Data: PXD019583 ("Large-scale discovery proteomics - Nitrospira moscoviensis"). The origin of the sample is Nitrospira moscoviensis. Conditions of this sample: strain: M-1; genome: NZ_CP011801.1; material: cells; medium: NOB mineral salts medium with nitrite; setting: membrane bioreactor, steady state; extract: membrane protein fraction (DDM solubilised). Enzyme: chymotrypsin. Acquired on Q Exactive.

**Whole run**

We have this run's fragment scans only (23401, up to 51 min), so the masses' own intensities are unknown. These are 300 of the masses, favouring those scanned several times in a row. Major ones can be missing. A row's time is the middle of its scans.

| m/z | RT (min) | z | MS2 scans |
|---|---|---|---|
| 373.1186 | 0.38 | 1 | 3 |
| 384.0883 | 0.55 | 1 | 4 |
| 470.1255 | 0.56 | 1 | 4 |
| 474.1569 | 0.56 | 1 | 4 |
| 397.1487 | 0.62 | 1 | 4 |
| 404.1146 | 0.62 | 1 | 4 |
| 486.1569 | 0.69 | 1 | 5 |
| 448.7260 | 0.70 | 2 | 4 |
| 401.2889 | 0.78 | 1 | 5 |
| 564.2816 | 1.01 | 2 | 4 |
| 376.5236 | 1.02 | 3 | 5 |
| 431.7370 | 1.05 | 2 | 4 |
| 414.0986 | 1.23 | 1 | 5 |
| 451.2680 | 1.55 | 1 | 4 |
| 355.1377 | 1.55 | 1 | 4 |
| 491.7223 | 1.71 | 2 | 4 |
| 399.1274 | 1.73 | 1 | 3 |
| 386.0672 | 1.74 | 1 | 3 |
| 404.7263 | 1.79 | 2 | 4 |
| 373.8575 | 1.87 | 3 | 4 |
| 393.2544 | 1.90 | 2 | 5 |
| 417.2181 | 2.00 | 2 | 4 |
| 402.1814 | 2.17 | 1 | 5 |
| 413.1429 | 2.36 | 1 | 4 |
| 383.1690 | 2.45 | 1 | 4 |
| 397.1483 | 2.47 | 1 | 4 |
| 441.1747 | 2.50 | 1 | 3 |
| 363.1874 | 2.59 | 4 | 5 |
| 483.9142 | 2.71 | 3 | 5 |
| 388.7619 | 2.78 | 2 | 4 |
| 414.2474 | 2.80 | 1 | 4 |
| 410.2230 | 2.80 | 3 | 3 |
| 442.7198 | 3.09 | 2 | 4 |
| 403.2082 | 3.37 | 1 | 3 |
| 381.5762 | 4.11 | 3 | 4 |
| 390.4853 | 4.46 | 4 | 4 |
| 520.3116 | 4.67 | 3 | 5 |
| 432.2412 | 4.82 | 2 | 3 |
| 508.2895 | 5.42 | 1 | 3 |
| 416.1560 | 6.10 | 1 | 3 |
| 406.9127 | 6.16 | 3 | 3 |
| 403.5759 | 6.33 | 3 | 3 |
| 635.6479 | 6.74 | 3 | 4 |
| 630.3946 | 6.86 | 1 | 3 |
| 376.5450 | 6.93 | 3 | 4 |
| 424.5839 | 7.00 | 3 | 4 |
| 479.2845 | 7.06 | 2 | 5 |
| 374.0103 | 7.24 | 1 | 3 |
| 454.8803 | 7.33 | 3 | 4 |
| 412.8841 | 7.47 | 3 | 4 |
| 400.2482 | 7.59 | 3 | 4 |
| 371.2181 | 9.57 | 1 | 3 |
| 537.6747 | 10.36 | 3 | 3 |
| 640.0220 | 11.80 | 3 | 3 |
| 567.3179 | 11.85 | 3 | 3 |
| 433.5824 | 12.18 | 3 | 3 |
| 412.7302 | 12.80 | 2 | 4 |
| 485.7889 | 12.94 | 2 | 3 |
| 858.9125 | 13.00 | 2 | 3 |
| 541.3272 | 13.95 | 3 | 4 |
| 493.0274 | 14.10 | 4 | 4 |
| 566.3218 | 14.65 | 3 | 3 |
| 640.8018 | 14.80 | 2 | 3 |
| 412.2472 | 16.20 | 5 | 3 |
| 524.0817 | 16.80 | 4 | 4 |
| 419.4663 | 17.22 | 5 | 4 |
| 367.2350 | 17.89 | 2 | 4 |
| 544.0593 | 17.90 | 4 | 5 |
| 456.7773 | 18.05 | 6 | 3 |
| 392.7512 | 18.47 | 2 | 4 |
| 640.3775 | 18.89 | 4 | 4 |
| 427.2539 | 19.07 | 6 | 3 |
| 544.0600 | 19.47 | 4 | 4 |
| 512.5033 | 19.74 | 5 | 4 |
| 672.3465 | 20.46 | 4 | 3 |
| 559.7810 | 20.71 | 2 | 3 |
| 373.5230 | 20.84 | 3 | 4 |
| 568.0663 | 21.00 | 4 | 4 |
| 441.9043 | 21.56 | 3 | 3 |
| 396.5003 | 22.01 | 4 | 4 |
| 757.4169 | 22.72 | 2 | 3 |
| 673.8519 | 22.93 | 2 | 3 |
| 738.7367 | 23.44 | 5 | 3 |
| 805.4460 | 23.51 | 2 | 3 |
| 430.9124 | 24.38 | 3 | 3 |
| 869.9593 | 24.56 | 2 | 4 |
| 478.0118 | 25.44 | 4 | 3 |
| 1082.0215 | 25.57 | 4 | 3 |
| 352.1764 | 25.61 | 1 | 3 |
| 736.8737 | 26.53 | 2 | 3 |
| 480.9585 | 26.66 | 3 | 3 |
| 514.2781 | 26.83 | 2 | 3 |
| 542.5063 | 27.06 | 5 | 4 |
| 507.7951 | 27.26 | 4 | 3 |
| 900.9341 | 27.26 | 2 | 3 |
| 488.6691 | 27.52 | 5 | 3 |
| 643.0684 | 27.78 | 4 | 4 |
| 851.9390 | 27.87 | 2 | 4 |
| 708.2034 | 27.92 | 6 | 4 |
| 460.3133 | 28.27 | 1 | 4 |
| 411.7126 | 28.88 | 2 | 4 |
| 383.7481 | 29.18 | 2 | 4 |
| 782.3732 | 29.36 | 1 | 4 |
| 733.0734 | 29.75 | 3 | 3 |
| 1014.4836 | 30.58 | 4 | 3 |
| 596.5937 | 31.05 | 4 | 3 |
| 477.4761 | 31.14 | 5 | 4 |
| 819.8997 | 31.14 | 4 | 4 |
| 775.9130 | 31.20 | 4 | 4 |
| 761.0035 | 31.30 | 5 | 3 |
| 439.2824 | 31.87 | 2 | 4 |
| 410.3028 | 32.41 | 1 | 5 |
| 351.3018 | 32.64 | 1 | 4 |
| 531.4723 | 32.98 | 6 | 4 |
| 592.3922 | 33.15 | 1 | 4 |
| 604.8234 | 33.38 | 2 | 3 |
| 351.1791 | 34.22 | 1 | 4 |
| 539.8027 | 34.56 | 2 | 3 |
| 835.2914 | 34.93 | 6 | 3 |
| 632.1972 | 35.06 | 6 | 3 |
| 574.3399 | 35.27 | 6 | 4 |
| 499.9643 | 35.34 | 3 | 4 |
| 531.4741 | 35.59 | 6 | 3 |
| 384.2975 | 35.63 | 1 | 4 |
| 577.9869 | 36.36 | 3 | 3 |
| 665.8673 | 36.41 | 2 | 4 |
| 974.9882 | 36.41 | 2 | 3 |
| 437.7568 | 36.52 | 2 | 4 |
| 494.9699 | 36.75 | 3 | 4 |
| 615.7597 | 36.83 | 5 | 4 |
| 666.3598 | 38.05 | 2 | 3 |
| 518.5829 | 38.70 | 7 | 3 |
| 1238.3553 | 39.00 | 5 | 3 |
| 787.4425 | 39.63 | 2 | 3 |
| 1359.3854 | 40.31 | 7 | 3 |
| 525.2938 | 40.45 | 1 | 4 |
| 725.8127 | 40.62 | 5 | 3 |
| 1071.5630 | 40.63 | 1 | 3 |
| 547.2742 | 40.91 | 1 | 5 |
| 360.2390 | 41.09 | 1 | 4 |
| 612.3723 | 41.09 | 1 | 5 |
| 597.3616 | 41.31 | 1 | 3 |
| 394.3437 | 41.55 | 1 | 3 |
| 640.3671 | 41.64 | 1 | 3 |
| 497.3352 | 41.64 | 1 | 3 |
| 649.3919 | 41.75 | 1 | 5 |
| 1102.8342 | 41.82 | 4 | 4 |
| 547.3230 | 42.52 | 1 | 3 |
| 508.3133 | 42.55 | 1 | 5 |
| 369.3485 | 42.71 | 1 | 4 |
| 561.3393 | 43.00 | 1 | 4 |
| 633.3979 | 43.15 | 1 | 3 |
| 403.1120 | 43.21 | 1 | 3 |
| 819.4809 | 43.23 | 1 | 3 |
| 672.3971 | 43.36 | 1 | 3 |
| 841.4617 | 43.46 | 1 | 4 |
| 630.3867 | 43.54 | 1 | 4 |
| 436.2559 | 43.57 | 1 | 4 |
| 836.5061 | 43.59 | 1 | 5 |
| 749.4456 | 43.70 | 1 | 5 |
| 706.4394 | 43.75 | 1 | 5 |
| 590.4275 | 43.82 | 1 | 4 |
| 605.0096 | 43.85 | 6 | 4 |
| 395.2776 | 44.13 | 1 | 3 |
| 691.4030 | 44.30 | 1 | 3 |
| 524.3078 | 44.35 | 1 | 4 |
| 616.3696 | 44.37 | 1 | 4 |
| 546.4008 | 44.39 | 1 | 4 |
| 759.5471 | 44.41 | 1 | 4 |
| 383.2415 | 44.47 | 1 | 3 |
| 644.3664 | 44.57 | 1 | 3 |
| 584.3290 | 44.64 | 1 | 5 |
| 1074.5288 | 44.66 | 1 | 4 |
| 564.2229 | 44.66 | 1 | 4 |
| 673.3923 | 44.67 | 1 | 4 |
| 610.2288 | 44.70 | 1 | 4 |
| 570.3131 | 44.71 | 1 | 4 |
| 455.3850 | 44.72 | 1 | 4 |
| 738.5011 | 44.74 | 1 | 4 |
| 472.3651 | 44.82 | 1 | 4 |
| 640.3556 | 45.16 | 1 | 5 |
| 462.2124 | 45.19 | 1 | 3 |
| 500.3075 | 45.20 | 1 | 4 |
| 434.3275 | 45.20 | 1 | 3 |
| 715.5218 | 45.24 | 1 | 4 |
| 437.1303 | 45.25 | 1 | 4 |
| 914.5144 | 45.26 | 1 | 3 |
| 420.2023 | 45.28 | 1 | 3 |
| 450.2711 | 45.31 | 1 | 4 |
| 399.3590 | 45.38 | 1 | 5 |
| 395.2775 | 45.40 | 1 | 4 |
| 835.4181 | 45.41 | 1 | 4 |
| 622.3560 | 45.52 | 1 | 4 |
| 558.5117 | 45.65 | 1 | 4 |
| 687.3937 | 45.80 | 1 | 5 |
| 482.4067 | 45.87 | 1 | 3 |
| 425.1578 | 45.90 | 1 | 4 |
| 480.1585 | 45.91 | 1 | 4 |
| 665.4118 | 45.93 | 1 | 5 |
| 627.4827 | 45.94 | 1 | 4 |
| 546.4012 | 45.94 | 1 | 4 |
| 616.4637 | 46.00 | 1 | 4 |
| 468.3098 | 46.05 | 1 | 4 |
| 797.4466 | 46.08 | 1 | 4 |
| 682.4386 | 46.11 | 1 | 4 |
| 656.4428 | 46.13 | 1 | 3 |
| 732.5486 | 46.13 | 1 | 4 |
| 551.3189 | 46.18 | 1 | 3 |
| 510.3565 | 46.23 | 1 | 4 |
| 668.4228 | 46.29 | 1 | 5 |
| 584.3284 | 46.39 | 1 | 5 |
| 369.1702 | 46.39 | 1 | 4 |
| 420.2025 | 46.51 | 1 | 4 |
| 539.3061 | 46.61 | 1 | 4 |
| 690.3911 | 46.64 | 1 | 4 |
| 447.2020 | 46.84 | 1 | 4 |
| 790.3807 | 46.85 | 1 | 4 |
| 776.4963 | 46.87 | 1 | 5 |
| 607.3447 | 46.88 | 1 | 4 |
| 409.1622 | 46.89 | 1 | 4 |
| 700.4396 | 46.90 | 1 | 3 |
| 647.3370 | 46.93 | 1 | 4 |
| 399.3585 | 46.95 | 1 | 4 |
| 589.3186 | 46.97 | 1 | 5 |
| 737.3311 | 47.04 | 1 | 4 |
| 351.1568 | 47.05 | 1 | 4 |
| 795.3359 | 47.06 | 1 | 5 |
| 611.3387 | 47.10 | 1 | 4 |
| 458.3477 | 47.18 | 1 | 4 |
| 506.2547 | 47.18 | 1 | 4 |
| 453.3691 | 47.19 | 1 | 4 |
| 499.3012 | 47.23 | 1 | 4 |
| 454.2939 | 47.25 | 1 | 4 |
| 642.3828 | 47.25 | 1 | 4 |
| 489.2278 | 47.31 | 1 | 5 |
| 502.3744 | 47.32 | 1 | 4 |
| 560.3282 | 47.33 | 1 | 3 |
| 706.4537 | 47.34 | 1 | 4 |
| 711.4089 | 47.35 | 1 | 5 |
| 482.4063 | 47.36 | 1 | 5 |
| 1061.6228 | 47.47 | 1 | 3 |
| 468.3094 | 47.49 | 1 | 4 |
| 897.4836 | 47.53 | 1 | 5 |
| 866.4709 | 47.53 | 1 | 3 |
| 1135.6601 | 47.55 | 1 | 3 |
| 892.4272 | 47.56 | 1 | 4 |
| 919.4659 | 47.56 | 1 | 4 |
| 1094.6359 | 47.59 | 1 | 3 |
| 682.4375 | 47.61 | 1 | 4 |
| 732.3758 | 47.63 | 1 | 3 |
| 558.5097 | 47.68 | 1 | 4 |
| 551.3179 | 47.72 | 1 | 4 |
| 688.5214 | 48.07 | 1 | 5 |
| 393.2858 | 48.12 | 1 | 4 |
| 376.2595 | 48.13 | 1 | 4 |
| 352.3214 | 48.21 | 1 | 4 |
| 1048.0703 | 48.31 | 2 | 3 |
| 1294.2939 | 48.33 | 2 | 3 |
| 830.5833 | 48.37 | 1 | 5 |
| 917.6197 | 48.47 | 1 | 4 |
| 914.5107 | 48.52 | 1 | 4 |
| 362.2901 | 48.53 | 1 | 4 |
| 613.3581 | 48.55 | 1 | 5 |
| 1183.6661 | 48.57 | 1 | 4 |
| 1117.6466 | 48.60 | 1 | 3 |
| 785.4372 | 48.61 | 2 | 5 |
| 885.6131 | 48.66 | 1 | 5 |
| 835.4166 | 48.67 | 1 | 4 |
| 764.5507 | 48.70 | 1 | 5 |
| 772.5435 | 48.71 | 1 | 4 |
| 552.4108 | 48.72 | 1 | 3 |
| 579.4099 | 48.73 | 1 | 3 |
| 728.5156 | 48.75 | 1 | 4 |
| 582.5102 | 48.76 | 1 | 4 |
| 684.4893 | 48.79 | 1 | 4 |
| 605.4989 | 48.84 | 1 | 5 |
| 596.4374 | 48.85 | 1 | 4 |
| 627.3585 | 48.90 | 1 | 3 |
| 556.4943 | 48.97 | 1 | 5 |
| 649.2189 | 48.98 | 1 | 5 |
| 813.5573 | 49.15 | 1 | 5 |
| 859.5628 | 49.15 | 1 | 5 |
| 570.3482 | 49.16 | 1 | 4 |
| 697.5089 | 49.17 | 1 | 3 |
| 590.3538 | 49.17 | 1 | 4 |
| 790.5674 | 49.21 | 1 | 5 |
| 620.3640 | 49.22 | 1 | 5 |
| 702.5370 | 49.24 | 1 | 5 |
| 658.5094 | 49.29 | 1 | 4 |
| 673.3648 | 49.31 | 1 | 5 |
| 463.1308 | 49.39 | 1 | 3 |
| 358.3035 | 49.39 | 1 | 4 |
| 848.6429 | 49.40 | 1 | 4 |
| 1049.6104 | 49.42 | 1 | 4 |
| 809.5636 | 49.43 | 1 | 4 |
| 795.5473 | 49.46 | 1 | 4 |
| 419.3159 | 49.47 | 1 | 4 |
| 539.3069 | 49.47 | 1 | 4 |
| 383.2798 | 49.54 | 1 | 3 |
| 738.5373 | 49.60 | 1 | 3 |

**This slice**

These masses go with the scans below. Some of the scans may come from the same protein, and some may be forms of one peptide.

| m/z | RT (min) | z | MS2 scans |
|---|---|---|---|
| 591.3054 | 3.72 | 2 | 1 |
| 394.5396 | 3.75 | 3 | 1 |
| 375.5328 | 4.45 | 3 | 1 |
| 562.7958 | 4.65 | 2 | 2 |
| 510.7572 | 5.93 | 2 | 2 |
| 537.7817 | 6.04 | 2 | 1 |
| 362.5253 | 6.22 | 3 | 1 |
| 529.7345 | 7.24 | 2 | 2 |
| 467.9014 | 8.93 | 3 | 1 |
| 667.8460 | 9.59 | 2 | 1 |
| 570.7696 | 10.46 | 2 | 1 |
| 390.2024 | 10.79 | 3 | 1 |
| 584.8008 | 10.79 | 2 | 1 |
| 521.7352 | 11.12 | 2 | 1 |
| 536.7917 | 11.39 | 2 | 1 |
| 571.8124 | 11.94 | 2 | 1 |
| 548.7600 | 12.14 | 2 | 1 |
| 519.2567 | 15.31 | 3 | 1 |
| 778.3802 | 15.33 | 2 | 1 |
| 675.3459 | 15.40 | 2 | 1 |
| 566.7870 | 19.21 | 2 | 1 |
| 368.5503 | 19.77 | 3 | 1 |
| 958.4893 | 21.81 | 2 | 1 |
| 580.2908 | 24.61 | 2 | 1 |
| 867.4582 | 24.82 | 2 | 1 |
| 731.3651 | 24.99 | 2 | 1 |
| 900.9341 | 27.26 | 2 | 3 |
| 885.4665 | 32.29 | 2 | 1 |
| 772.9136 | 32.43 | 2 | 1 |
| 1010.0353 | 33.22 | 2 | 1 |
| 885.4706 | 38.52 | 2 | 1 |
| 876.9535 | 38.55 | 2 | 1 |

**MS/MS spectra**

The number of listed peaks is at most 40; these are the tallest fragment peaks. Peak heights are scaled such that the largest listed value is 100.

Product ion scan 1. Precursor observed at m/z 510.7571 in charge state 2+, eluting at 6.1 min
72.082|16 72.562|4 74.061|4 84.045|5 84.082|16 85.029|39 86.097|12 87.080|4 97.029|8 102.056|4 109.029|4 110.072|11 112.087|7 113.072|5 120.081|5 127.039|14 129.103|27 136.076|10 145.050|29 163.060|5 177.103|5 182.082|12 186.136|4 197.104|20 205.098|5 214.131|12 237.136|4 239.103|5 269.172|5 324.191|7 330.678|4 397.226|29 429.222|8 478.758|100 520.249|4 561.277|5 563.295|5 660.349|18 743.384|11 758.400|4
Best match: GRM(ox)PPRAGY, probable
Protein: Uncharacterized protein (NITMOv2_0737, A0A0K2G889)
Matched peaks: 182.08 is y_1; 239.10 is y_2; 563.30 is y_5; 660.35 is y_6; 330.68 is y_6^2; 214.13 is b_2; 743.38 is y_7-CH4SO; 197.10 is b_2-NH3; 186.14 is a_2; 478.76 is p-CH4SO^2; 112.09 is imm(R-NH3); 136.08 is imm(Y)

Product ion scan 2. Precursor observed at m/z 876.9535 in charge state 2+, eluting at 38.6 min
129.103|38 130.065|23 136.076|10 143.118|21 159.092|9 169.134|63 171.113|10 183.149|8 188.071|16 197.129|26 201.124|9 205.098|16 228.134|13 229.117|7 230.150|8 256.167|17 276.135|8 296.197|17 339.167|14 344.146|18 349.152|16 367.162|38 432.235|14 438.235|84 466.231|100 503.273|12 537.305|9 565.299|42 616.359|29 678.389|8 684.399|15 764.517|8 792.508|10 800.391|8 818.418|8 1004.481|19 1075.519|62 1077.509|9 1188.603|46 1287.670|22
Best match: (pyro)-QASPVVIAEGSDIARAW, confident
Protein: Uncharacterized protein (NITMOv2_0737, A0A0K2G889)
Matched peaks: 205.10 is y_1; 276.14 is y_2; 432.24 is y_3; 503.27 is y_4; 616.36 is y_5; 818.42 is y_7; 1004.48 is y_9; 1075.52 is y_10; 1188.60 is y_11; 1287.67 is y_12; 367.16 is b_4; 466.23 is b_5; 565.30 is b_6; 678.39 is b_7; 349.15 is b_4-H2O; 339.17 is a_4; 438.24 is a_5; 537.31 is a_6; 169.13 is int(PV-CO); 197.13 is int(PV); 201.12 is int(DI-CO); 229.12 is int(DI); 296.20 is int(PVV); 159.09 is imm(W)

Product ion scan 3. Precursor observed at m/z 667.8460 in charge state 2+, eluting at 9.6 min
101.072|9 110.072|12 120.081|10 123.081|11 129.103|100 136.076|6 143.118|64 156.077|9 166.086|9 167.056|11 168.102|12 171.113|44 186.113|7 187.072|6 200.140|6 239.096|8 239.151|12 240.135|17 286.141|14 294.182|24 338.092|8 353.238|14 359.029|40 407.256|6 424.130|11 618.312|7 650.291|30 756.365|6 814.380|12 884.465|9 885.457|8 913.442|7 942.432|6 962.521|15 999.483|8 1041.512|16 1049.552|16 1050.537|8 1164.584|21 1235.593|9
Best match: VADSGNNRVQKF, confident
Protein: Putative NHL repeat protein (NITMOv2_1342, A0A0K2G9Z7)
Matched peaks: 166.09 is y_1; 294.18 is y_2; 962.52 is y_8; 1049.55 is y_9; 1164.58 is y_10; 618.31 is y_11^2; 171.11 is b_2; 286.14 is b_3; 814.38 is b_8; 913.44 is b_9; 1041.51 is b_10; 143.12 is a_2; 885.46 is a_9; 187.07 is int(AD); 101.07 is imm(Q); 120.08 is imm(F)

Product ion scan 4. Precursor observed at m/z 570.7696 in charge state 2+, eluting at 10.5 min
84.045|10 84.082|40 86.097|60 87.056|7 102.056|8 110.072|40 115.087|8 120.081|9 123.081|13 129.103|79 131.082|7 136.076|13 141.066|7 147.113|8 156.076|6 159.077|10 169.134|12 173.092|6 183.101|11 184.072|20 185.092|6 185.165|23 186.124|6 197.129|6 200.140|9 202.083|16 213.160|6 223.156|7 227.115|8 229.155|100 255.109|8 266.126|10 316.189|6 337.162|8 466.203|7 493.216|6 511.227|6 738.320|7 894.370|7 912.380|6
Best match: GGSAEAGHASSPL, probable
Protein: Putative NHL repeat protein (NITMOv2_1342, A0A0K2G9Z7)
Matched peaks: 229.16 is y_2; 316.19 is y_3; 202.08 is b_3; 738.32 is b_9; 912.38 is b_11; 184.07 is b_3-H2O; 255.11 is b_4-H2O; 894.37 is b_11-H2O; 87.06 is a_2; 131.08 is int(SA-CO); 141.07 is int(SA-H2O); 159.08 is int(SA); 185.09 is int(SP); 266.13 is int(AGH); 337.16 is int(AGHA); 84.05 is imm(E-H2O); 86.10 is imm(L/I); 102.06 is imm(E); 110.07 is imm(H)

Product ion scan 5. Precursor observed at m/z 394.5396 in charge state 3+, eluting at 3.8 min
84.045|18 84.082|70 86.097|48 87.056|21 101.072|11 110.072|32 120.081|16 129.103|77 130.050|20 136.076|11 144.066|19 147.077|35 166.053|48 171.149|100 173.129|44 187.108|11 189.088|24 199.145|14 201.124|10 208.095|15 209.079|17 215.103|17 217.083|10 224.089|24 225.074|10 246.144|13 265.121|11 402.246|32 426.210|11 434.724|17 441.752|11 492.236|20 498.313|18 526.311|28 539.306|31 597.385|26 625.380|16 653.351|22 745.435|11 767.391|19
Best match: VVDTNNHRVQ, confident
Protein: Putative NHL repeat protein (NITMOv2_1342, A0A0K2G9Z7)
Matched peaks: 147.08 is y_1; 246.14 is y_2; 402.25 is y_3; 539.31 is y_4; 653.35 is y_5; 767.39 is y_6; 434.72 is y_7^2; 492.24 is y_8^2; 199.15 is b_2; 130.05 is y_1-NH3; 426.21 is y_7-NH3^2; 171.15 is a_2; 84.05 is imm(Q-NH3); 87.06 is imm(N); 101.07 is imm(Q); 110.07 is imm(H)

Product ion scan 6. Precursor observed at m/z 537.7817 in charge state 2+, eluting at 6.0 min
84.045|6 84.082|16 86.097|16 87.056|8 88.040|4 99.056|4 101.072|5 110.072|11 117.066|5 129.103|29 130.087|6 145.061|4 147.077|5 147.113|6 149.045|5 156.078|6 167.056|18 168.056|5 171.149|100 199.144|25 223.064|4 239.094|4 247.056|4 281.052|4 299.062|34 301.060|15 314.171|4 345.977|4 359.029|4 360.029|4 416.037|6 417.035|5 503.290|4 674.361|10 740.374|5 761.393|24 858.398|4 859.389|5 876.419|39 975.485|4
Best match: VVDSGNTRVQ, confident
Protein: Putative NHL repeat protein (NITMOv2_1342, A0A0K2G9Z7)
Matched peaks: 147.08 is y_1; 503.29 is y_4; 674.36 is y_6; 761.39 is y_7; 876.42 is y_8; 975.49 is y_9; 199.14 is b_2; 314.17 is b_3; 859.39 is y_8-NH3; 171.15 is a_2; 117.07 is int(SG-CO); 145.06 is int(SG); 84.05 is imm(Q-NH3); 87.06 is imm(N); 88.04 is imm(D); 101.07 is imm(Q)

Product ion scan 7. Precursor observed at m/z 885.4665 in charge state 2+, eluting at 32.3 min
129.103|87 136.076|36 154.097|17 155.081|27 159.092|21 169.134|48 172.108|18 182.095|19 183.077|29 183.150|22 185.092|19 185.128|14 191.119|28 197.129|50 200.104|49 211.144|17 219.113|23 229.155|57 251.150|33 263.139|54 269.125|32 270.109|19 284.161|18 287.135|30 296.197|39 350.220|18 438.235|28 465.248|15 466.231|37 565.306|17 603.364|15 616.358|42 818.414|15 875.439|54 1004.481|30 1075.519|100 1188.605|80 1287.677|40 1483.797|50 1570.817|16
Against scan 2, the neutral mass is about 17.03 Da heavier. Shared peaks include that scan's y_5, y_7, y_9, y_10, y_11 and y_12.
Best match: QASPVVIAEGSDIARAW, confident
Protein: Uncharacterized protein (NITMOv2_0737, A0A0K2G889)
Matched peaks: 616.36 is y_5; 818.41 is y_7; 875.44 is y_8; 1004.48 is y_9; 1075.52 is y_10; 1188.61 is y_11; 1287.68 is y_12; 1483.80 is y_14; 1570.82 is y_15; 200.10 is b_2; 287.14 is b_3; 182.10 is b_2-H2O; 183.08 is b_2-NH3; 269.13 is b_3-H2O; 270.11 is b_3-NH3; 465.25 is b_5-H2O; 466.23 is b_5-NH3; 565.31 is b_6-NH3; 172.11 is a_2; 169.13 is int(PV-CO); 185.09 is int(SP); 185.13 is int(IA); 197.13 is int(PV); 284.16 is int(SPV); 296.20 is int(PVV); 159.09 is imm(W)

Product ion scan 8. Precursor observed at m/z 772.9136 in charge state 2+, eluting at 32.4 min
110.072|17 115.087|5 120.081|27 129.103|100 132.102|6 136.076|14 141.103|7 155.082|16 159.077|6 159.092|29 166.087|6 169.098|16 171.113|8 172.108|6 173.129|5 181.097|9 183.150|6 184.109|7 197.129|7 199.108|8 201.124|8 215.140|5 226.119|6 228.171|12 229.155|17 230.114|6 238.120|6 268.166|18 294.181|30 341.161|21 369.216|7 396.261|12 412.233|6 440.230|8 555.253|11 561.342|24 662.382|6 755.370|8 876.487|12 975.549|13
Best match: AGTPGWVDVTPAVKF, confident
Protein: Putative NHL repeat protein (NITMOv2_1342, A0A0K2G9Z7)
Matched peaks: 166.09 is y_1; 294.18 is y_2; 561.34 is y_5; 662.38 is y_6; 876.49 is y_8; 975.55 is y_9; 230.11 is b_3; 268.17 is int(PAV); 341.16 is int(PGW); 369.22 is int(VTPA); 396.26 is int(PAVK); 440.23 is int(PGWV); 555.25 is int(PGWVD); 120.08 is imm(F); 159.09 is imm(W)

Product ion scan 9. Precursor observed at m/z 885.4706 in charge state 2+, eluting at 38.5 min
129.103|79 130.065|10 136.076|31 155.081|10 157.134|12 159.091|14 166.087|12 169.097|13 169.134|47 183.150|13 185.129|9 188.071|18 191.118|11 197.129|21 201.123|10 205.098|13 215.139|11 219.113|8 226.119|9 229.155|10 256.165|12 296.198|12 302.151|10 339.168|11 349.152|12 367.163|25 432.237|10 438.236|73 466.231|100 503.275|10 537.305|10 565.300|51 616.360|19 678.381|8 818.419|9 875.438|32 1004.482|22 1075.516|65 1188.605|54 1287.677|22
The same precursor as scan 7, but 6 min later. Shared peaks include that scan's y_5, y_7, y_8, y_9, y_10, y_11 and y_12.
Best match: QASPVVIAEGSDIARAW, probable
Protein: Uncharacterized protein (NITMOv2_0737, A0A0K2G889)
Matched peaks: 205.10 is y_1; 432.24 is y_3; 503.28 is y_4; 616.36 is y_5; 818.42 is y_7; 875.44 is y_8; 1004.48 is y_9; 1075.52 is y_10; 1188.61 is y_11; 1287.68 is y_12; 367.16 is b_4-NH3; 466.23 is b_5-NH3; 565.30 is b_6-NH3; 678.38 is b_7-NH3; 157.13 is int(IA-CO); 169.13 is int(PV-CO); 185.13 is int(IA); 197.13 is int(PV); 296.20 is int(PVV); 159.09 is imm(W)

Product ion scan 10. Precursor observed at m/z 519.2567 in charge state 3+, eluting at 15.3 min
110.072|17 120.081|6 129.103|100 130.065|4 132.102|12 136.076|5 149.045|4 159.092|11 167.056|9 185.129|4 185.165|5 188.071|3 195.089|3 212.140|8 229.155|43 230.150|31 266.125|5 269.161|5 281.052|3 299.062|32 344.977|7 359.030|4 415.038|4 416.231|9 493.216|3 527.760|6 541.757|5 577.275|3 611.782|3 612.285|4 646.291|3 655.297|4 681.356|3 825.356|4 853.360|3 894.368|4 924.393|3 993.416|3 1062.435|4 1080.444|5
Best match: TKWGGSAEAGHASSPL, probable
Protein: Putative NHL repeat protein (NITMOv2_1342, A0A0K2G9Z7)
Matched peaks: 132.10 is y_1; 229.16 is y_2; 230.15 is b_2; 416.23 is b_3; 541.76 is b_11^2; 577.28 is b_12^2; 212.14 is b_2-H2O; 611.78 is b_13-H2O^2; 655.30 is b_14-H2O^2; 266.13 is int(AGH); 110.07 is imm(H); 159.09 is imm(W); 612.29 is b_13-H2O^2+i

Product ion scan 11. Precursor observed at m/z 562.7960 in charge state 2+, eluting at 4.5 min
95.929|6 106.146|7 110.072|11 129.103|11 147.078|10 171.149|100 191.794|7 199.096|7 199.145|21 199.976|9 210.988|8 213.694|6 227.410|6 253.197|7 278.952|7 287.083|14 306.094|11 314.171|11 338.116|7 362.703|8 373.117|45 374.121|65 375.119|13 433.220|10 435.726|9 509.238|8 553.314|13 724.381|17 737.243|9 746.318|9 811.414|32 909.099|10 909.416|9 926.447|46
Best match: VVDSGNHRIQ, confident
Protein: Putative NHL repeat protein (NITMOv2_1342, A0A0K2G9Z7)
Matched peaks: 147.08 is y_1; 553.31 is y_4; 724.38 is y_6; 362.70 is y_6^2; 811.41 is y_7; 926.45 is y_8; 199.15 is b_2; 314.17 is b_3; 433.22 is b_8^2; 909.42 is y_8-NH3; 171.15 is a_2; 110.07 is imm(H)

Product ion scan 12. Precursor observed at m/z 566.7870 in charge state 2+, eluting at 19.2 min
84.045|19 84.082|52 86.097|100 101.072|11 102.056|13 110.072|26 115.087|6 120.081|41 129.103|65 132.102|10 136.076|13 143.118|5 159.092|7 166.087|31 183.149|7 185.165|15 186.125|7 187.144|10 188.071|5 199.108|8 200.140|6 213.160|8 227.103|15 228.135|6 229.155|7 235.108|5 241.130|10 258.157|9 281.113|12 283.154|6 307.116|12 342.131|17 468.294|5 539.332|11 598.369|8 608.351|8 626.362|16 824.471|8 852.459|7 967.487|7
Best match: TRPIASPEDF, confident
Protein: Putative NHL repeat protein (NITMOv2_1342, A0A0K2G9Z7)
Matched peaks: 166.09 is y_1; 281.11 is y_2; 258.16 is b_2; 468.29 is b_4; 539.33 is b_5; 626.36 is b_6; 852.46 is b_8; 967.49 is b_9; 241.13 is b_2-NH3; 608.35 is b_6-H2O; 598.37 is a_6; 199.11 is int(PE-CO); 227.10 is int(PE); 342.13 is int(PED); 84.05 is imm(E-H2O); 86.10 is imm(L/I); 102.06 is imm(E); 120.08 is imm(F)

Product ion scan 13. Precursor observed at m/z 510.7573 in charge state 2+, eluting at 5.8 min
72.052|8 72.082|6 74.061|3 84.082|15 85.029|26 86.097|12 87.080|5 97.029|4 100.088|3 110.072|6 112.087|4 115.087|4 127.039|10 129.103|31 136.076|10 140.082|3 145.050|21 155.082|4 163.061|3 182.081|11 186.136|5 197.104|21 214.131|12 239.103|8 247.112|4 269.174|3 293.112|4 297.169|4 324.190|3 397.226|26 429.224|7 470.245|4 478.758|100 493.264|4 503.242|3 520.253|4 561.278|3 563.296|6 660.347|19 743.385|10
The same precursor as scan 1 and at about the same time. Shared peaks include scan 1's b_2, y_1, y_2, y_5 and y_6.
Best match: GRM(ox)PPRAGY, probable
Protein: Uncharacterized protein (NITMOv2_0737, A0A0K2G889)
Matched peaks: 182.08 is y_1; 239.10 is y_2; 563.30 is y_5; 660.35 is y_6; 214.13 is b_2; 743.39 is y_7-CH4SO; 197.10 is b_2-NH3; 297.17 is b_3-CH4SO; 186.14 is a_2; 478.76 is p-CH4SO^2; 112.09 is imm(R-NH3); 136.08 is imm(Y)

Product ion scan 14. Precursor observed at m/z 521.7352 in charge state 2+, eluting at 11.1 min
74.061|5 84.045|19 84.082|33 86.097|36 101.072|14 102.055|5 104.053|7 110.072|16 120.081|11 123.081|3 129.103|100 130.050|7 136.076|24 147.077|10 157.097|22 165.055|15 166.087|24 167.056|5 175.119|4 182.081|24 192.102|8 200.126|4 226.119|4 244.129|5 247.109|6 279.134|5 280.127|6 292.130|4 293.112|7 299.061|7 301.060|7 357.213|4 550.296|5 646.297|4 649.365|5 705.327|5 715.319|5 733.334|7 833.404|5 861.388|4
Best match: GVMRDSSQY, probable
Protein: Uncharacterized protein (NITMOv2_0737, A0A0K2G889)
Matched peaks: 182.08 is y_1; 157.10 is b_2; 646.30 is b_6; 733.33 is b_7; 861.39 is b_8; 292.13 is y_2-H2O; 293.11 is y_2-NH3; 715.32 is b_7-H2O; 129.10 is a_2; 84.05 is imm(Q-NH3); 101.07 is imm(Q); 104.05 is imm(M); 136.08 is imm(Y)

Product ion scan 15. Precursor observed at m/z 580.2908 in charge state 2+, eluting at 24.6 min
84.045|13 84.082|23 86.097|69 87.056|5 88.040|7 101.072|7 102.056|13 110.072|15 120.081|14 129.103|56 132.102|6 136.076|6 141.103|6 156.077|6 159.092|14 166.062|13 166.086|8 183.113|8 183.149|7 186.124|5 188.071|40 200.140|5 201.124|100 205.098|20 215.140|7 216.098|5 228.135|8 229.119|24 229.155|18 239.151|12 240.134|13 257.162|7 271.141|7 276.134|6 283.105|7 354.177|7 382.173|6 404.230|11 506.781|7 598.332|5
Best match: DLEGNVQKAW, probable
Protein: Putative NHL repeat protein (NITMOv2_1342, A0A0K2G9Z7)
Matched peaks: 205.10 is y_1; 276.13 is y_2; 404.23 is y_3; 229.12 is b_2; 88.04 is a_1; 201.12 is a_2; 200.14 is int(KA); 228.14 is int(VQ); 257.16 is int(QK); 271.14 is int(GNV); 84.05 is imm(E-H2O); 84.08 is imm(K-NH3); 86.10 is imm(L/I); 87.06 is imm(N); 101.07 is imm(Q); 102.06 is imm(E); 159.09 is imm(W)

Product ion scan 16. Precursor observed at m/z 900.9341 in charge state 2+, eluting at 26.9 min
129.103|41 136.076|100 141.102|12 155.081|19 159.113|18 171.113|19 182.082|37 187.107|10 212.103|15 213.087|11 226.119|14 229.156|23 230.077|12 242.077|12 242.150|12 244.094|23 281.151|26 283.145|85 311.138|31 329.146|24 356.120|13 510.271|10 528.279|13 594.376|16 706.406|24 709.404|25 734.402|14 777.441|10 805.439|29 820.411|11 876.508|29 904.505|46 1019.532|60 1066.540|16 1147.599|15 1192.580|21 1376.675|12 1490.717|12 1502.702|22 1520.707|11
Best match: YFPRGIAVDQNDGSVY, confident
Protein: Putative NHL repeat protein (NITMOv2_1342, A0A0K2G9Z7)
Matched peaks: 182.08 is y_1; 281.15 is y_2; 1490.72 is y_14; 311.14 is b_2; 734.40 is b_6; 805.44 is b_7; 904.51 is b_8; 1019.53 is b_9; 510.27 is b_9^2; 1147.60 is b_10; 1376.68 is b_12; 1520.71 is b_14; 1502.70 is b_14-H2O; 283.15 is a_2; 706.41 is a_6; 777.44 is a_7; 876.51 is a_8; 159.11 is int(SV-CO); 171.11 is int(GI); 187.11 is int(SV); 230.08 is int(ND); 242.15 is int(GIA); 244.09 is int(DQ); 594.38 is int(PRGIAV); 136.08 is imm(Y)

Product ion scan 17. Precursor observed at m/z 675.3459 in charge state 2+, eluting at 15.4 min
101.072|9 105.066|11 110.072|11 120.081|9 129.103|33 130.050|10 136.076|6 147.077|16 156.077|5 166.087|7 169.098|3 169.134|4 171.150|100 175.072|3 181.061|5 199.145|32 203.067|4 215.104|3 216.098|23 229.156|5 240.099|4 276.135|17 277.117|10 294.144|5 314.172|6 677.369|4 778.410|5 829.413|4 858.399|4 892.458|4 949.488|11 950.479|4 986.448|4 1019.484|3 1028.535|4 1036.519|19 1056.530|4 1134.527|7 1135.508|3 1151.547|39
Relative to scan 6, the neutral mass is about 275.13 Da heavier. Shared peaks include that scan's b_2 and b_3. Moved by the same mass: that scan's y_4 to 778.41 (y_6 here), y_6 to 949.49 (y_8 here), y_7 to 1036.52 (y_9 here), y_8 to 1151.55 (y_10 here).
Best match: VVDSGNTRVQQF, confident
Protein: Putative NHL repeat protein (NITMOv2_1342, A0A0K2G9Z7)
Matched peaks: 166.09 is y_1; 294.14 is y_2; 677.37 is y_5; 778.41 is y_6; 892.46 is y_7; 949.49 is y_8; 1036.52 is y_9; 1151.55 is y_10; 199.15 is b_2; 314.17 is b_3; 829.41 is b_8; 1056.53 is b_10; 276.14 is y_2-H2O; 277.12 is y_2-NH3; 1019.48 is y_9-NH3; 1134.53 is y_10-NH3; 171.15 is a_2; 175.07 is int(DS-CO); 203.07 is int(DS); 215.10 is int(VD); 216.10 is int(NT); 101.07 is imm(Q); 120.08 is imm(F)

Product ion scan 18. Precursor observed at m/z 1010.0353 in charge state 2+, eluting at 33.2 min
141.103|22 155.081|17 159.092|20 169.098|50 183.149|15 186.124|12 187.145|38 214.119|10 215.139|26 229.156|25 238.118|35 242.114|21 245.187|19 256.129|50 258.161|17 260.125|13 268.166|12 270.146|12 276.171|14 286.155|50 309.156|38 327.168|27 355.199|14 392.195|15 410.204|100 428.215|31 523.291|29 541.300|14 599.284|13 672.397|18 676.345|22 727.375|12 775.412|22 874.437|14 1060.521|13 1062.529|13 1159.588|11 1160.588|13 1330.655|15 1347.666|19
Best match: VWFKDVGNNVSTPASATIL, probable
Protein: Putative NHL repeat protein (NITMOv2_1342, A0A0K2G9Z7)
Matched peaks: 245.19 is y_2; 672.40 is y_7; 286.16 is b_2; 676.35 is b_5; 775.41 is b_6; 1060.52 is b_9; 1159.59 is b_10; 1347.67 is b_12; 1330.66 is b_12-NH3; 258.16 is a_2; 238.12 is int(PAS-H2O); 242.11 is int(SAT-H2O); 256.13 is int(PAS); 260.13 is int(SAT); 270.15 is int(TPA); 327.17 is int(PASA); 428.22 is int(PASAT); 541.30 is int(PASATI); 159.09 is imm(W); 1160.59 is b_10+i

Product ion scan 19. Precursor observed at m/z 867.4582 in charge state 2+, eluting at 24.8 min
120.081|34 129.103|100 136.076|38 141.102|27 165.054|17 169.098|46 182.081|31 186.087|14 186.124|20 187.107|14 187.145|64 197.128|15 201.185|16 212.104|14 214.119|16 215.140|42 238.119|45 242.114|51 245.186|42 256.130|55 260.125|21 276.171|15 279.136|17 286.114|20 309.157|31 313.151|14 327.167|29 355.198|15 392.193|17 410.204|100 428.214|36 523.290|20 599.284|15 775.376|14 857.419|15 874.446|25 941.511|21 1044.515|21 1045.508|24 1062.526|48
Compared with scan 18, this peptide measures about 285.15 Da lighter. Shared peaks include scan 18's y_2. Moved by the same mass: scan 18's b_9 to 775.38 (b_7 here), b_10 to 874.45 (b_8 here), b_12 to 1062.53 (b_10 here).
Best match: FKDVGNNVSTPASATIL, probable
Protein: Putative NHL repeat protein (NITMOv2_1342, A0A0K2G9Z7)
Matched peaks: 245.19 is y_2; 276.17 is b_2; 775.38 is b_7; 874.45 is b_8; 1062.53 is b_10; 857.42 is b_8-NH3; 1044.52 is b_10-H2O; 1045.51 is b_10-NH3; 120.08 is imm(F)

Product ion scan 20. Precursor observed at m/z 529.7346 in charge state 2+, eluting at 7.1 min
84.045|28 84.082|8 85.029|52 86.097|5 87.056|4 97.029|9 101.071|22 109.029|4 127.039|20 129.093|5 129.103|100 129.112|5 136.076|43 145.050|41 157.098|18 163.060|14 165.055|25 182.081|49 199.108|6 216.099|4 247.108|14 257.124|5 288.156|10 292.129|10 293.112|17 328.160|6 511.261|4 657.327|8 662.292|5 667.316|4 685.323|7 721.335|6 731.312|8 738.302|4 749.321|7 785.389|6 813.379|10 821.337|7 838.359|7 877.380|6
Relative to scan 14, this peptide measures about 16.00 Da heavier. Shared peaks include scan 14's b_2 and y_1. Shifted by that mass: that scan's b_6 to 662.29, b_7 to 749.32, b_8 to 877.38.
Best match: GVM(ox)RDSSQY, probable
Protein: Uncharacterized protein (NITMOv2_0737, A0A0K2G889)
Matched peaks: 182.08 is y_1; 157.10 is b_2; 662.29 is b_6; 749.32 is b_7; 877.38 is b_8; 292.13 is y_2-H2O; 293.11 is y_2-NH3; 738.30 is y_6-NH3; 511.26 is b_5-CH4SO; 685.32 is b_7-CH4SO; 731.31 is b_7-H2O; 813.38 is b_8-CH4SO; 129.10 is a_2; 216.10 is int(SQ); 247.11 is int(VM(ox)); 84.05 is imm(Q-NH3); 101.07 is imm(Q); 129.11 is imm(R); 136.08 is imm(Y)

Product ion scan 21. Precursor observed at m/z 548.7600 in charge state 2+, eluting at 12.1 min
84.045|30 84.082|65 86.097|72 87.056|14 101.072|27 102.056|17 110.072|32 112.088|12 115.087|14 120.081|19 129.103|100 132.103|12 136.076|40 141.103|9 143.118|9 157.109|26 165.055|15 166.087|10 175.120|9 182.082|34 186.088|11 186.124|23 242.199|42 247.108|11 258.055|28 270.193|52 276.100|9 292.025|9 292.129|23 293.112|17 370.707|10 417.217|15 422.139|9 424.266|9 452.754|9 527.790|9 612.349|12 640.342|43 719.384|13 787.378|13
Best match: RIPGSEM(ox)QY, confident
Protein: Uncharacterized protein (NITMOv2_0737, A0A0K2G889)
Matched peaks: 182.08 is y_1; 270.19 is b_2; 424.27 is b_4; 640.34 is b_6; 787.38 is b_7; 292.13 is y_2-H2O; 293.11 is y_2-NH3; 242.20 is a_2; 612.35 is a_6; 84.05 is imm(E-H2O); 86.10 is imm(L/I); 101.07 is imm(Q); 102.06 is imm(E); 112.09 is imm(R-NH3); 136.08 is imm(Y)

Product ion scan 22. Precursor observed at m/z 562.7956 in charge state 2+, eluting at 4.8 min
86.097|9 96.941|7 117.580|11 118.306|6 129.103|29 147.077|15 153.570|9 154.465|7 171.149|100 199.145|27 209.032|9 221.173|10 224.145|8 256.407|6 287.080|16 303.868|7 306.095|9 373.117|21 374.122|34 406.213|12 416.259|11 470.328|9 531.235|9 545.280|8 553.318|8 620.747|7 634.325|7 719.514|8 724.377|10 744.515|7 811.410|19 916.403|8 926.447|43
The same precursor as scan 11 and at about the same time. The peaks in common include that scan's b_2, y_1, y_4, y_6, y_7 and y_8.
Best match: VVDSGNHRIQ, confident
Protein: Putative NHL repeat protein (NITMOv2_1342, A0A0K2G9Z7)
Matched peaks: 147.08 is y_1; 416.26 is y_3; 553.32 is y_4; 724.38 is y_6; 811.41 is y_7; 406.21 is y_7^2; 926.45 is y_8; 199.15 is b_2; 171.15 is a_2; 86.10 is imm(L/I)

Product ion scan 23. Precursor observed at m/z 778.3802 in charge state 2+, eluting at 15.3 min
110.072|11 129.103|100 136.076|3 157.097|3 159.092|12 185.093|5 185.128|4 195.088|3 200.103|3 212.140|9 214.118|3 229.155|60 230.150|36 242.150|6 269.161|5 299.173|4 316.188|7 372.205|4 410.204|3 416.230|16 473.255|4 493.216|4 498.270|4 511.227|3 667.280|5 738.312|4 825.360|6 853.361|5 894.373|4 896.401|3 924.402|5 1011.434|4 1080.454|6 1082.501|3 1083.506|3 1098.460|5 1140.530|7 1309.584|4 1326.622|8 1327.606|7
Same neutral mass as scan 10, at another charge and at about the same time. Recurring here: scan 10's b_2, b_3 and y_2.
Best match: TKWGGSAEAGHASSPL, probable
Protein: Putative NHL repeat protein (NITMOv2_1342, A0A0K2G9Z7)
Matched peaks: 229.16 is y_2; 316.19 is y_3; 1083.51 is y_12; 1140.53 is y_13; 1326.62 is y_14; 230.15 is b_2; 416.23 is b_3; 473.26 is b_4; 1082.50 is b_11; 1327.61 is b_14; 212.14 is b_2-H2O; 1309.58 is b_14-H2O; 157.10 is int(SP-CO); 185.09 is int(SP); 195.09 is int(GH); 372.21 is int(KWG); 110.07 is imm(H); 159.09 is imm(W)

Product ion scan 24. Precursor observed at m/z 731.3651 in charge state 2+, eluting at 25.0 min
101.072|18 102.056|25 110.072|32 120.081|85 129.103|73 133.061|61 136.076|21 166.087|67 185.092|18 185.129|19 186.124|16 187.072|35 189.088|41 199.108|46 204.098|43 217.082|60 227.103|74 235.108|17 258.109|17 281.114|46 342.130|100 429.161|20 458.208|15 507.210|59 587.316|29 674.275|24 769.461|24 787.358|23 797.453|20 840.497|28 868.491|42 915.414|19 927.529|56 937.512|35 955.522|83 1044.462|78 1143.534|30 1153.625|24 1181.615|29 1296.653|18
Against scan 12, this peptide measures about 329.16 Da heavier. Shared peaks include that scan's y_1 and y_2. Shifted by that mass: that scan's b_2 to 587.32 (b_5 here), b_4 to 797.45 (b_7 here), b_5 to 868.49 (b_8 here), b_6 to 955.52 (b_9 here), b_8 to 1181.62 (b_11 here).
Best match: SELTRPIASPEDF, confident
Protein: Putative NHL repeat protein (NITMOv2_1342, A0A0K2G9Z7)
Matched peaks: 166.09 is y_1; 281.11 is y_2; 507.21 is y_4; 217.08 is b_2; 587.32 is b_5; 797.45 is b_7; 868.49 is b_8; 955.52 is b_9; 1181.62 is b_11; 1296.65 is b_12; 937.51 is b_9-H2O; 189.09 is a_2; 769.46 is a_7; 840.50 is a_8; 927.53 is a_9; 1153.63 is a_11; 342.13 is int(PED); 429.16 is int(SPED); 102.06 is imm(E); 120.08 is imm(F)

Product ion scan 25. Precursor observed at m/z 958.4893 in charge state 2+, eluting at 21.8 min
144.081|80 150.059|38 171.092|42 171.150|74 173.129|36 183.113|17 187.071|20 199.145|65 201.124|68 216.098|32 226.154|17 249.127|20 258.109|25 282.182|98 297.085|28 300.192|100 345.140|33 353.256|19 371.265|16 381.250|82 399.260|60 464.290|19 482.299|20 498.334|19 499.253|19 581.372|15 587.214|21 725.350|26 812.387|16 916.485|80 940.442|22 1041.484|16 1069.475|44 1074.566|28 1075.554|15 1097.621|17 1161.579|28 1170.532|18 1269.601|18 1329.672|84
Best match: VVTVVTPKGESPESQEVM, probable
Protein: Putative NHL repeat protein (NITMOv2_1342, A0A0K2G9Z7)
Matched peaks: 150.06 is y_1; 249.13 is y_2; 199.15 is b_2; 300.19 is b_3; 399.26 is b_4; 498.33 is b_5; 1097.62 is b_11; 282.18 is b_3-H2O; 381.25 is b_4-H2O; 581.37 is b_6-H2O; 171.15 is a_2; 371.27 is a_4; 345.14 is int(ESQ); 499.25 is int(PKGES)

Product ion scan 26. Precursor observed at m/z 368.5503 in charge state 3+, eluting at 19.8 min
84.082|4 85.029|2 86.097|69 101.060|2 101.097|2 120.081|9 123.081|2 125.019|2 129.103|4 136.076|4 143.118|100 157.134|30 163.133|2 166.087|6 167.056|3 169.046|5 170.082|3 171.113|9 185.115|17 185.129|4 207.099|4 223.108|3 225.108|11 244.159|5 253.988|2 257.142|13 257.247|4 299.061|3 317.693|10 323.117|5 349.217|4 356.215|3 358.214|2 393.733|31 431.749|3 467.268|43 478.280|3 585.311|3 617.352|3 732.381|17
Best match: GIAIDRVRGF, confident
Protein: Putative NHL repeat protein (NITMOv2_1342, A0A0K2G9Z7)
Matched peaks: 166.09 is y_1; 223.11 is y_2; 478.28 is y_4; 317.69 is y_5^2; 431.75 is y_7^2; 467.27 is y_8^2; 171.11 is b_2; 617.35 is y_5-NH3; 732.38 is y_6-NH3; 143.12 is a_2; 157.13 is int(IA-CO); 185.13 is int(IA); 86.10 is imm(L/I); 120.08 is imm(F)

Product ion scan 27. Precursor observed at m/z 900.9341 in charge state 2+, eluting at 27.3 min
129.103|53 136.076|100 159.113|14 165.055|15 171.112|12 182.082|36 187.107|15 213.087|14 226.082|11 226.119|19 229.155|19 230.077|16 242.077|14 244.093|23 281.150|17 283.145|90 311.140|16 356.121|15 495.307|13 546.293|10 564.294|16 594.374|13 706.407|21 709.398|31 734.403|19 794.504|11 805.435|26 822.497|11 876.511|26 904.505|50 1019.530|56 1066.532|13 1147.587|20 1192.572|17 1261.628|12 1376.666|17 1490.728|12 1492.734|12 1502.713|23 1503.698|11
The same precursor as scan 16 and at about the same time. The peaks in common include that scan's b_7, b_8, b_9, b_10, b_12, y_1, y_2 and y_14.
Best match: YFPRGIAVDQNDGSVY, confident
Protein: Putative NHL repeat protein (NITMOv2_1342, A0A0K2G9Z7)
Matched peaks: 182.08 is y_1; 281.15 is y_2; 1490.73 is y_14; 311.14 is b_2; 564.29 is b_4; 734.40 is b_6; 805.44 is b_7; 904.51 is b_8; 1019.53 is b_9; 1147.59 is b_10; 1261.63 is b_11; 1376.67 is b_12; 546.29 is b_4-H2O; 1502.71 is b_14-H2O; 1503.70 is b_14-NH3; 283.15 is a_2; 706.41 is a_6; 876.51 is a_8; 159.11 is int(SV-CO); 171.11 is int(GI); 187.11 is int(SV); 230.08 is int(ND); 244.09 is int(DQ); 495.31 is int(PRGIA); 594.37 is int(PRGIAV); 136.08 is imm(Y)

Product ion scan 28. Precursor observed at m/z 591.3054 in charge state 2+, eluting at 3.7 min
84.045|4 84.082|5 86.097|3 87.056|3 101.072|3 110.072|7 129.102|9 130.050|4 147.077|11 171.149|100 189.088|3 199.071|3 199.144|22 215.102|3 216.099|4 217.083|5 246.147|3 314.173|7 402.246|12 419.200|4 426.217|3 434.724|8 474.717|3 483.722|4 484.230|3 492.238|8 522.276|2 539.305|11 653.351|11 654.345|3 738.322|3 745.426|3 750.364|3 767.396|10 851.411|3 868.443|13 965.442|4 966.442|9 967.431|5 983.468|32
The same neutral mass as scan 5, in a different charge state and at about the same time. Shared peaks include that scan's y_1, y_2, y_3, y_4, y_5, y_6, y_7^2 and y_8^2.
Best match: VVDTNNHRVQ, confident
Protein: Putative NHL repeat protein (NITMOv2_1342, A0A0K2G9Z7)
Matched peaks: 147.08 is y_1; 246.15 is y_2; 402.25 is y_3; 539.31 is y_4; 653.35 is y_5; 767.40 is y_6; 868.44 is y_7; 434.72 is y_7^2; 983.47 is y_8; 492.24 is y_8^2; 199.14 is b_2; 314.17 is b_3; 130.05 is y_1-NH3; 522.28 is y_4-NH3; 750.36 is y_6-NH3; 851.41 is y_7-NH3; 966.44 is y_8-NH3; 483.72 is y_8-NH3^2; 171.15 is a_2; 189.09 is int(DT-CO); 199.07 is int(DT-H2O); 215.10 is int(VD); 216.10 is int(TN); 217.08 is int(DT); 84.05 is imm(Q-NH3); 87.06 is imm(N); 101.07 is imm(Q); 110.07 is imm(H)

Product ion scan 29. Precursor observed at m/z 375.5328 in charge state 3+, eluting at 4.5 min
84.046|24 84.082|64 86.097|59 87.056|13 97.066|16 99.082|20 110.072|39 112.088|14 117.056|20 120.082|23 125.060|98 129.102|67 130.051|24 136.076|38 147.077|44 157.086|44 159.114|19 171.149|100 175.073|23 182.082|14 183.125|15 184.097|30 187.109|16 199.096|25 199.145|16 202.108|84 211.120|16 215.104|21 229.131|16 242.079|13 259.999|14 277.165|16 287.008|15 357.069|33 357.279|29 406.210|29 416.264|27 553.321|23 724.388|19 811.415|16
The same neutral mass as scan 22, in a different charge state and at about the same time. Shared peaks include scan 22's b_2, y_1, y_3, y_4, y_6, y_7 and y_7^2.
Best match: VVDSGNHRIQ, confident
Protein: Putative NHL repeat protein (NITMOv2_1342, A0A0K2G9Z7)
Matched peaks: 147.08 is y_1; 416.26 is y_3; 553.32 is y_4; 277.17 is y_4^2; 724.39 is y_6; 811.42 is y_7; 406.21 is y_7^2; 199.15 is b_2; 130.05 is y_1-NH3; 171.15 is a_2; 84.05 is imm(Q-NH3); 86.10 is imm(L/I); 87.06 is imm(N); 110.07 is imm(H); 112.09 is imm(R-NH3)

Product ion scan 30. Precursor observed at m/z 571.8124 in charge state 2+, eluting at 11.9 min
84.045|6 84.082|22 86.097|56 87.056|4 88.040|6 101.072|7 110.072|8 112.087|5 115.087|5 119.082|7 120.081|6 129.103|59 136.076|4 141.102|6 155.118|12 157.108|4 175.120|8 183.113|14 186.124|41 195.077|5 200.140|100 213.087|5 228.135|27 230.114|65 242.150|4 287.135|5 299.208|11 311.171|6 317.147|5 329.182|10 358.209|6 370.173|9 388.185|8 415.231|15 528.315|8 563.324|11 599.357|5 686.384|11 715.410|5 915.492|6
Best match: NITQSAIGKPN, confident
Protein: Pyruvoyl-dependent arginine decarboxylase AaxB (pdaD, A0A0K2GIA2)
Matched peaks: 230.11 is y_2; 358.21 is y_3; 415.23 is y_4; 528.32 is y_5; 599.36 is y_6; 686.38 is y_7; 915.49 is y_9; 228.14 is b_2; 329.18 is b_3; 213.09 is y_2-NH3; 311.17 is b_3-H2O; 87.06 is a_1; 200.14 is a_2; 186.12 is int(GK); 242.15 is int(AIG); 287.14 is int(QSA); 299.21 is int(IGK); 317.15 is int(TQS); 388.19 is int(TQSA); 84.05 is imm(Q-NH3); 84.08 is imm(K-NH3); 86.10 is imm(L/I); 101.07 is imm(Q)

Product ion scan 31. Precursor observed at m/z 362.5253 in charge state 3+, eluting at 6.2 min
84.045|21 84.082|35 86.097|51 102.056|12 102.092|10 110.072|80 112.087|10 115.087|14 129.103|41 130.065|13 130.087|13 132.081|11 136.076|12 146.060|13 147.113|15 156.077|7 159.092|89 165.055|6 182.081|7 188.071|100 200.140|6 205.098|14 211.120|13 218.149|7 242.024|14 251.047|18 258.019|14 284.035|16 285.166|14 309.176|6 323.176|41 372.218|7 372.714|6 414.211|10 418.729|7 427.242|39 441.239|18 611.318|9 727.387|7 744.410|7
Best match: ARSSSRVHW, likely
Protein: Uncharacterized protein (NITMOv2_0737, A0A0K2G889), if the peptide is right
Matched peaks: 205.10 is y_1; 323.18 is b_6^2; 744.41 is b_7; 372.71 is b_7^2; 441.24 is b_8^2; 211.12 is b_2-NH3; 727.39 is b_7-NH3; 110.07 is imm(H); 112.09 is imm(R-NH3); 159.09 is imm(W)

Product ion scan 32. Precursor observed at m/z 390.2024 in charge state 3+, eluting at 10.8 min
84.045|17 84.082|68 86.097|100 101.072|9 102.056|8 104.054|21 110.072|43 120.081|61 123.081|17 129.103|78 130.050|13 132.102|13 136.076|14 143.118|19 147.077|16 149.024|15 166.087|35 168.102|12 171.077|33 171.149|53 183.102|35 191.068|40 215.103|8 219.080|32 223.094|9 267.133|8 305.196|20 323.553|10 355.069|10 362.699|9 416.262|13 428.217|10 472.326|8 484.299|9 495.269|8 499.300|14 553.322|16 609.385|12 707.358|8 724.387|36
Best match: VVDMGNHRIQ, confident
Protein: Putative NHL repeat protein (NITMOv2_1342, A0A0K2G9Z7)
Matched peaks: 147.08 is y_1; 416.26 is y_3; 553.32 is y_4; 724.39 is y_6; 362.70 is y_6^2; 428.22 is y_7^2; 130.05 is y_1-NH3; 707.36 is y_6-NH3; 171.15 is a_2; 84.05 is imm(Q-NH3); 86.10 is imm(L/I); 101.07 is imm(Q); 104.05 is imm(M); 110.07 is imm(H)

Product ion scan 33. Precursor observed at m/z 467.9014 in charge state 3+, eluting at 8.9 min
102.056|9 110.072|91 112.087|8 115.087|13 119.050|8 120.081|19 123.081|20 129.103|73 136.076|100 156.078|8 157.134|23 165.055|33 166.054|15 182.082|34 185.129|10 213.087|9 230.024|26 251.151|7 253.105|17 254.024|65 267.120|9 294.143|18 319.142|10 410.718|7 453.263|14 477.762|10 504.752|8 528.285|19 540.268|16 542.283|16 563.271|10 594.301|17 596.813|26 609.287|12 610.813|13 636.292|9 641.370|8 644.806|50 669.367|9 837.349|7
Best match: LAARGAEEREHY, confident
Protein: Uncharacterized protein (NITMOv2_0737, A0A0K2G889)
Matched peaks: 182.08 is y_1; 319.14 is y_2; 609.29 is y_10^2; 644.81 is y_11^2; 185.13 is b_2; 669.37 is b_7; 477.76 is b_9^2; 542.28 is b_10^2; 610.81 is b_11^2; 636.29 is y_11-NH3^2; 157.13 is a_2; 641.37 is a_7; 102.06 is imm(E); 110.07 is imm(H); 112.09 is imm(R-NH3); 136.08 is imm(Y)

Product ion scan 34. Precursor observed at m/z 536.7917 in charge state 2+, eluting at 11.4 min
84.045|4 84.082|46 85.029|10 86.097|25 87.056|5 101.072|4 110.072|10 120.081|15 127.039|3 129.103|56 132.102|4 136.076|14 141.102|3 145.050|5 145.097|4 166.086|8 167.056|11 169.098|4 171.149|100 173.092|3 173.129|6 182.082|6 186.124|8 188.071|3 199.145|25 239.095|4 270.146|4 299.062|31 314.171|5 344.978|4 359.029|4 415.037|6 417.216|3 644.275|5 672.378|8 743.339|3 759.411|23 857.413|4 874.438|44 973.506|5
Best match: VVDSGNNRVL, confident
Protein: Putative NHL repeat protein (NITMOv2_1342, A0A0K2G9Z7)
Matched peaks: 132.10 is y_1; 672.38 is y_6; 759.41 is y_7; 874.44 is y_8; 973.51 is y_9; 199.15 is b_2; 314.17 is b_3; 857.41 is y_8-NH3; 171.15 is a_2; 86.10 is imm(L/I); 87.06 is imm(N)

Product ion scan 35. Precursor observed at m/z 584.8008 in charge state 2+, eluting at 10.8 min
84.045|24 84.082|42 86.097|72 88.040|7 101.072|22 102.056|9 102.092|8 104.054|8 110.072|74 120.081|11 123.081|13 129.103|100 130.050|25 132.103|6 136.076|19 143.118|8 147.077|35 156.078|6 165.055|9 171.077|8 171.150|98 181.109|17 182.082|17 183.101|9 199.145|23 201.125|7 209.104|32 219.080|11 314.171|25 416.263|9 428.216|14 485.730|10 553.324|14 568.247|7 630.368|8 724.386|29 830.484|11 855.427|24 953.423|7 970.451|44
Same neutral mass as scan 32, at another charge and at about the same time. Recurring here: that scan's y_1, y_3, y_4, y_6 and y_7^2.
Best match: VVDMGNHRIQ, confident
Protein: Putative NHL repeat protein (NITMOv2_1342, A0A0K2G9Z7)
Matched peaks: 147.08 is y_1; 416.26 is y_3; 553.32 is y_4; 724.39 is y_6; 855.43 is y_7; 428.22 is y_7^2; 970.45 is y_8; 485.73 is y_8^2; 199.15 is b_2; 314.17 is b_3; 130.05 is y_1-NH3; 953.42 is y_8-NH3; 171.15 is a_2; 84.05 is imm(Q-NH3); 86.10 is imm(L/I); 88.04 is imm(D); 101.07 is imm(Q); 104.05 is imm(M); 110.07 is imm(H)

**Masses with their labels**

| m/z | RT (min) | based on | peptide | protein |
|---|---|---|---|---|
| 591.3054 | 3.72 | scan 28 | VVDTNNHRVQ | Putative NHL repeat protein (A0A0K2G9Z7) |
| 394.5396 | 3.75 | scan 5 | VVDTNNHRVQ | Putative NHL repeat protein (A0A0K2G9Z7) |
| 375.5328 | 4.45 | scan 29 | VVDSGNHRIQ | Putative NHL repeat protein (A0A0K2G9Z7) |
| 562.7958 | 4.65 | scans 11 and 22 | VVDSGNHRIQ | Putative NHL repeat protein (A0A0K2G9Z7) |
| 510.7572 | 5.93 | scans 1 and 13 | GRM(ox)PPRAGY | Uncharacterized protein (A0A0K2G889) |
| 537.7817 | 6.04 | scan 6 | VVDSGNTRVQ | Putative NHL repeat protein (A0A0K2G9Z7) |
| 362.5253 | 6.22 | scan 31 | ARSSSRVHW (uncertain) | Uncharacterized protein (A0A0K2G889), if the peptide is right |
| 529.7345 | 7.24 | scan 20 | GVM(ox)RDSSQY | Uncharacterized protein (A0A0K2G889) |
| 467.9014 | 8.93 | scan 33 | LAARGAEEREHY | Uncharacterized protein (A0A0K2G889) |
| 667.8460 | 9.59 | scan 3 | VADSGNNRVQKF | Putative NHL repeat protein (A0A0K2G9Z7) |
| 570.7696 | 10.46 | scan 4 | GGSAEAGHASSPL | Putative NHL repeat protein (A0A0K2G9Z7) |
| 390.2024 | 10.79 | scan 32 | VVDMGNHRIQ | Putative NHL repeat protein (A0A0K2G9Z7) |
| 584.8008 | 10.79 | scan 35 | VVDMGNHRIQ | Putative NHL repeat protein (A0A0K2G9Z7) |
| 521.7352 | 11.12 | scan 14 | GVMRDSSQY | Uncharacterized protein (A0A0K2G889) |
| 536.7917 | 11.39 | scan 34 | VVDSGNNRVL | Putative NHL repeat protein (A0A0K2G9Z7) |
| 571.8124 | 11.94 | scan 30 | NITQSAIGKPN | pdaD |
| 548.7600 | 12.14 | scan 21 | RIPGSEM(ox)QY | Uncharacterized protein (A0A0K2G889) |
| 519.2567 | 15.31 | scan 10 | TKWGGSAEAGHASSPL | Putative NHL repeat protein (A0A0K2G9Z7) |
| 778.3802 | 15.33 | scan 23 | TKWGGSAEAGHASSPL | Putative NHL repeat protein (A0A0K2G9Z7) |
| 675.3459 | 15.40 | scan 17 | VVDSGNTRVQQF | Putative NHL repeat protein (A0A0K2G9Z7) |
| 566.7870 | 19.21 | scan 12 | TRPIASPEDF | Putative NHL repeat protein (A0A0K2G9Z7) |
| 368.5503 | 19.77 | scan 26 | GIAIDRVRGF | Putative NHL repeat protein (A0A0K2G9Z7) |
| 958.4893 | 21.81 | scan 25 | VVTVVTPKGESPESQEVM | Putative NHL repeat protein (A0A0K2G9Z7) |
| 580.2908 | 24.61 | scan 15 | DLEGNVQKAW | Putative NHL repeat protein (A0A0K2G9Z7) |
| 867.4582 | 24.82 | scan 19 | FKDVGNNVSTPASATIL | Putative NHL repeat protein (A0A0K2G9Z7) |
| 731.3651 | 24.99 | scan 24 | SELTRPIASPEDF | Putative NHL repeat protein (A0A0K2G9Z7) |
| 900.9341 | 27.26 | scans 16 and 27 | YFPRGIAVDQNDGSVY | Putative NHL repeat protein (A0A0K2G9Z7) |
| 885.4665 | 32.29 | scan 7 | QASPVVIAEGSDIARAW | Uncharacterized protein (A0A0K2G889) |
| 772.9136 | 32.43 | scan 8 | AGTPGWVDVTPAVKF | Putative NHL repeat protein (A0A0K2G9Z7) |
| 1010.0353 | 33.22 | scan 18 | VWFKDVGNNVSTPASATIL | Putative NHL repeat protein (A0A0K2G9Z7) |
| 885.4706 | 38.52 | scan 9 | QASPVVIAEGSDIARAW | Uncharacterized protein (A0A0K2G889) |
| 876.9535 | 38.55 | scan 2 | (pyro)-QASPVVIAEGSDIARAW | Uncharacterized protein (A0A0K2G889) |

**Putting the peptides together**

- Scans 1, 2, 7, 9, 13, 14, 20, 21 and 33: 5 peptides of Uncharacterized protein (NITMOv2_0737, A0A0K2G889). These scans cover residues 200-216, 252-263, 337-345, 498-506 and 537-545 of its 611 residues. Scan 31 may belong here too.
- Scans 3, 4, 5, 6, 8, 10, 11, 12, 15, 16, 17, 18, 19, 22, 23, 24, 25, 26, 27, 28, 29, 32, 34 and 35: 18 peptides of Putative NHL repeat protein (NITMOv2_1342, A0A0K2G9Z7). These scans cover residues 83-95, 130-147, 233-254, 379-388, 426-435, 602-616, 635-653, 744-753, 781-790, 825-850, 864-879 and 949-960 of its 989 residues.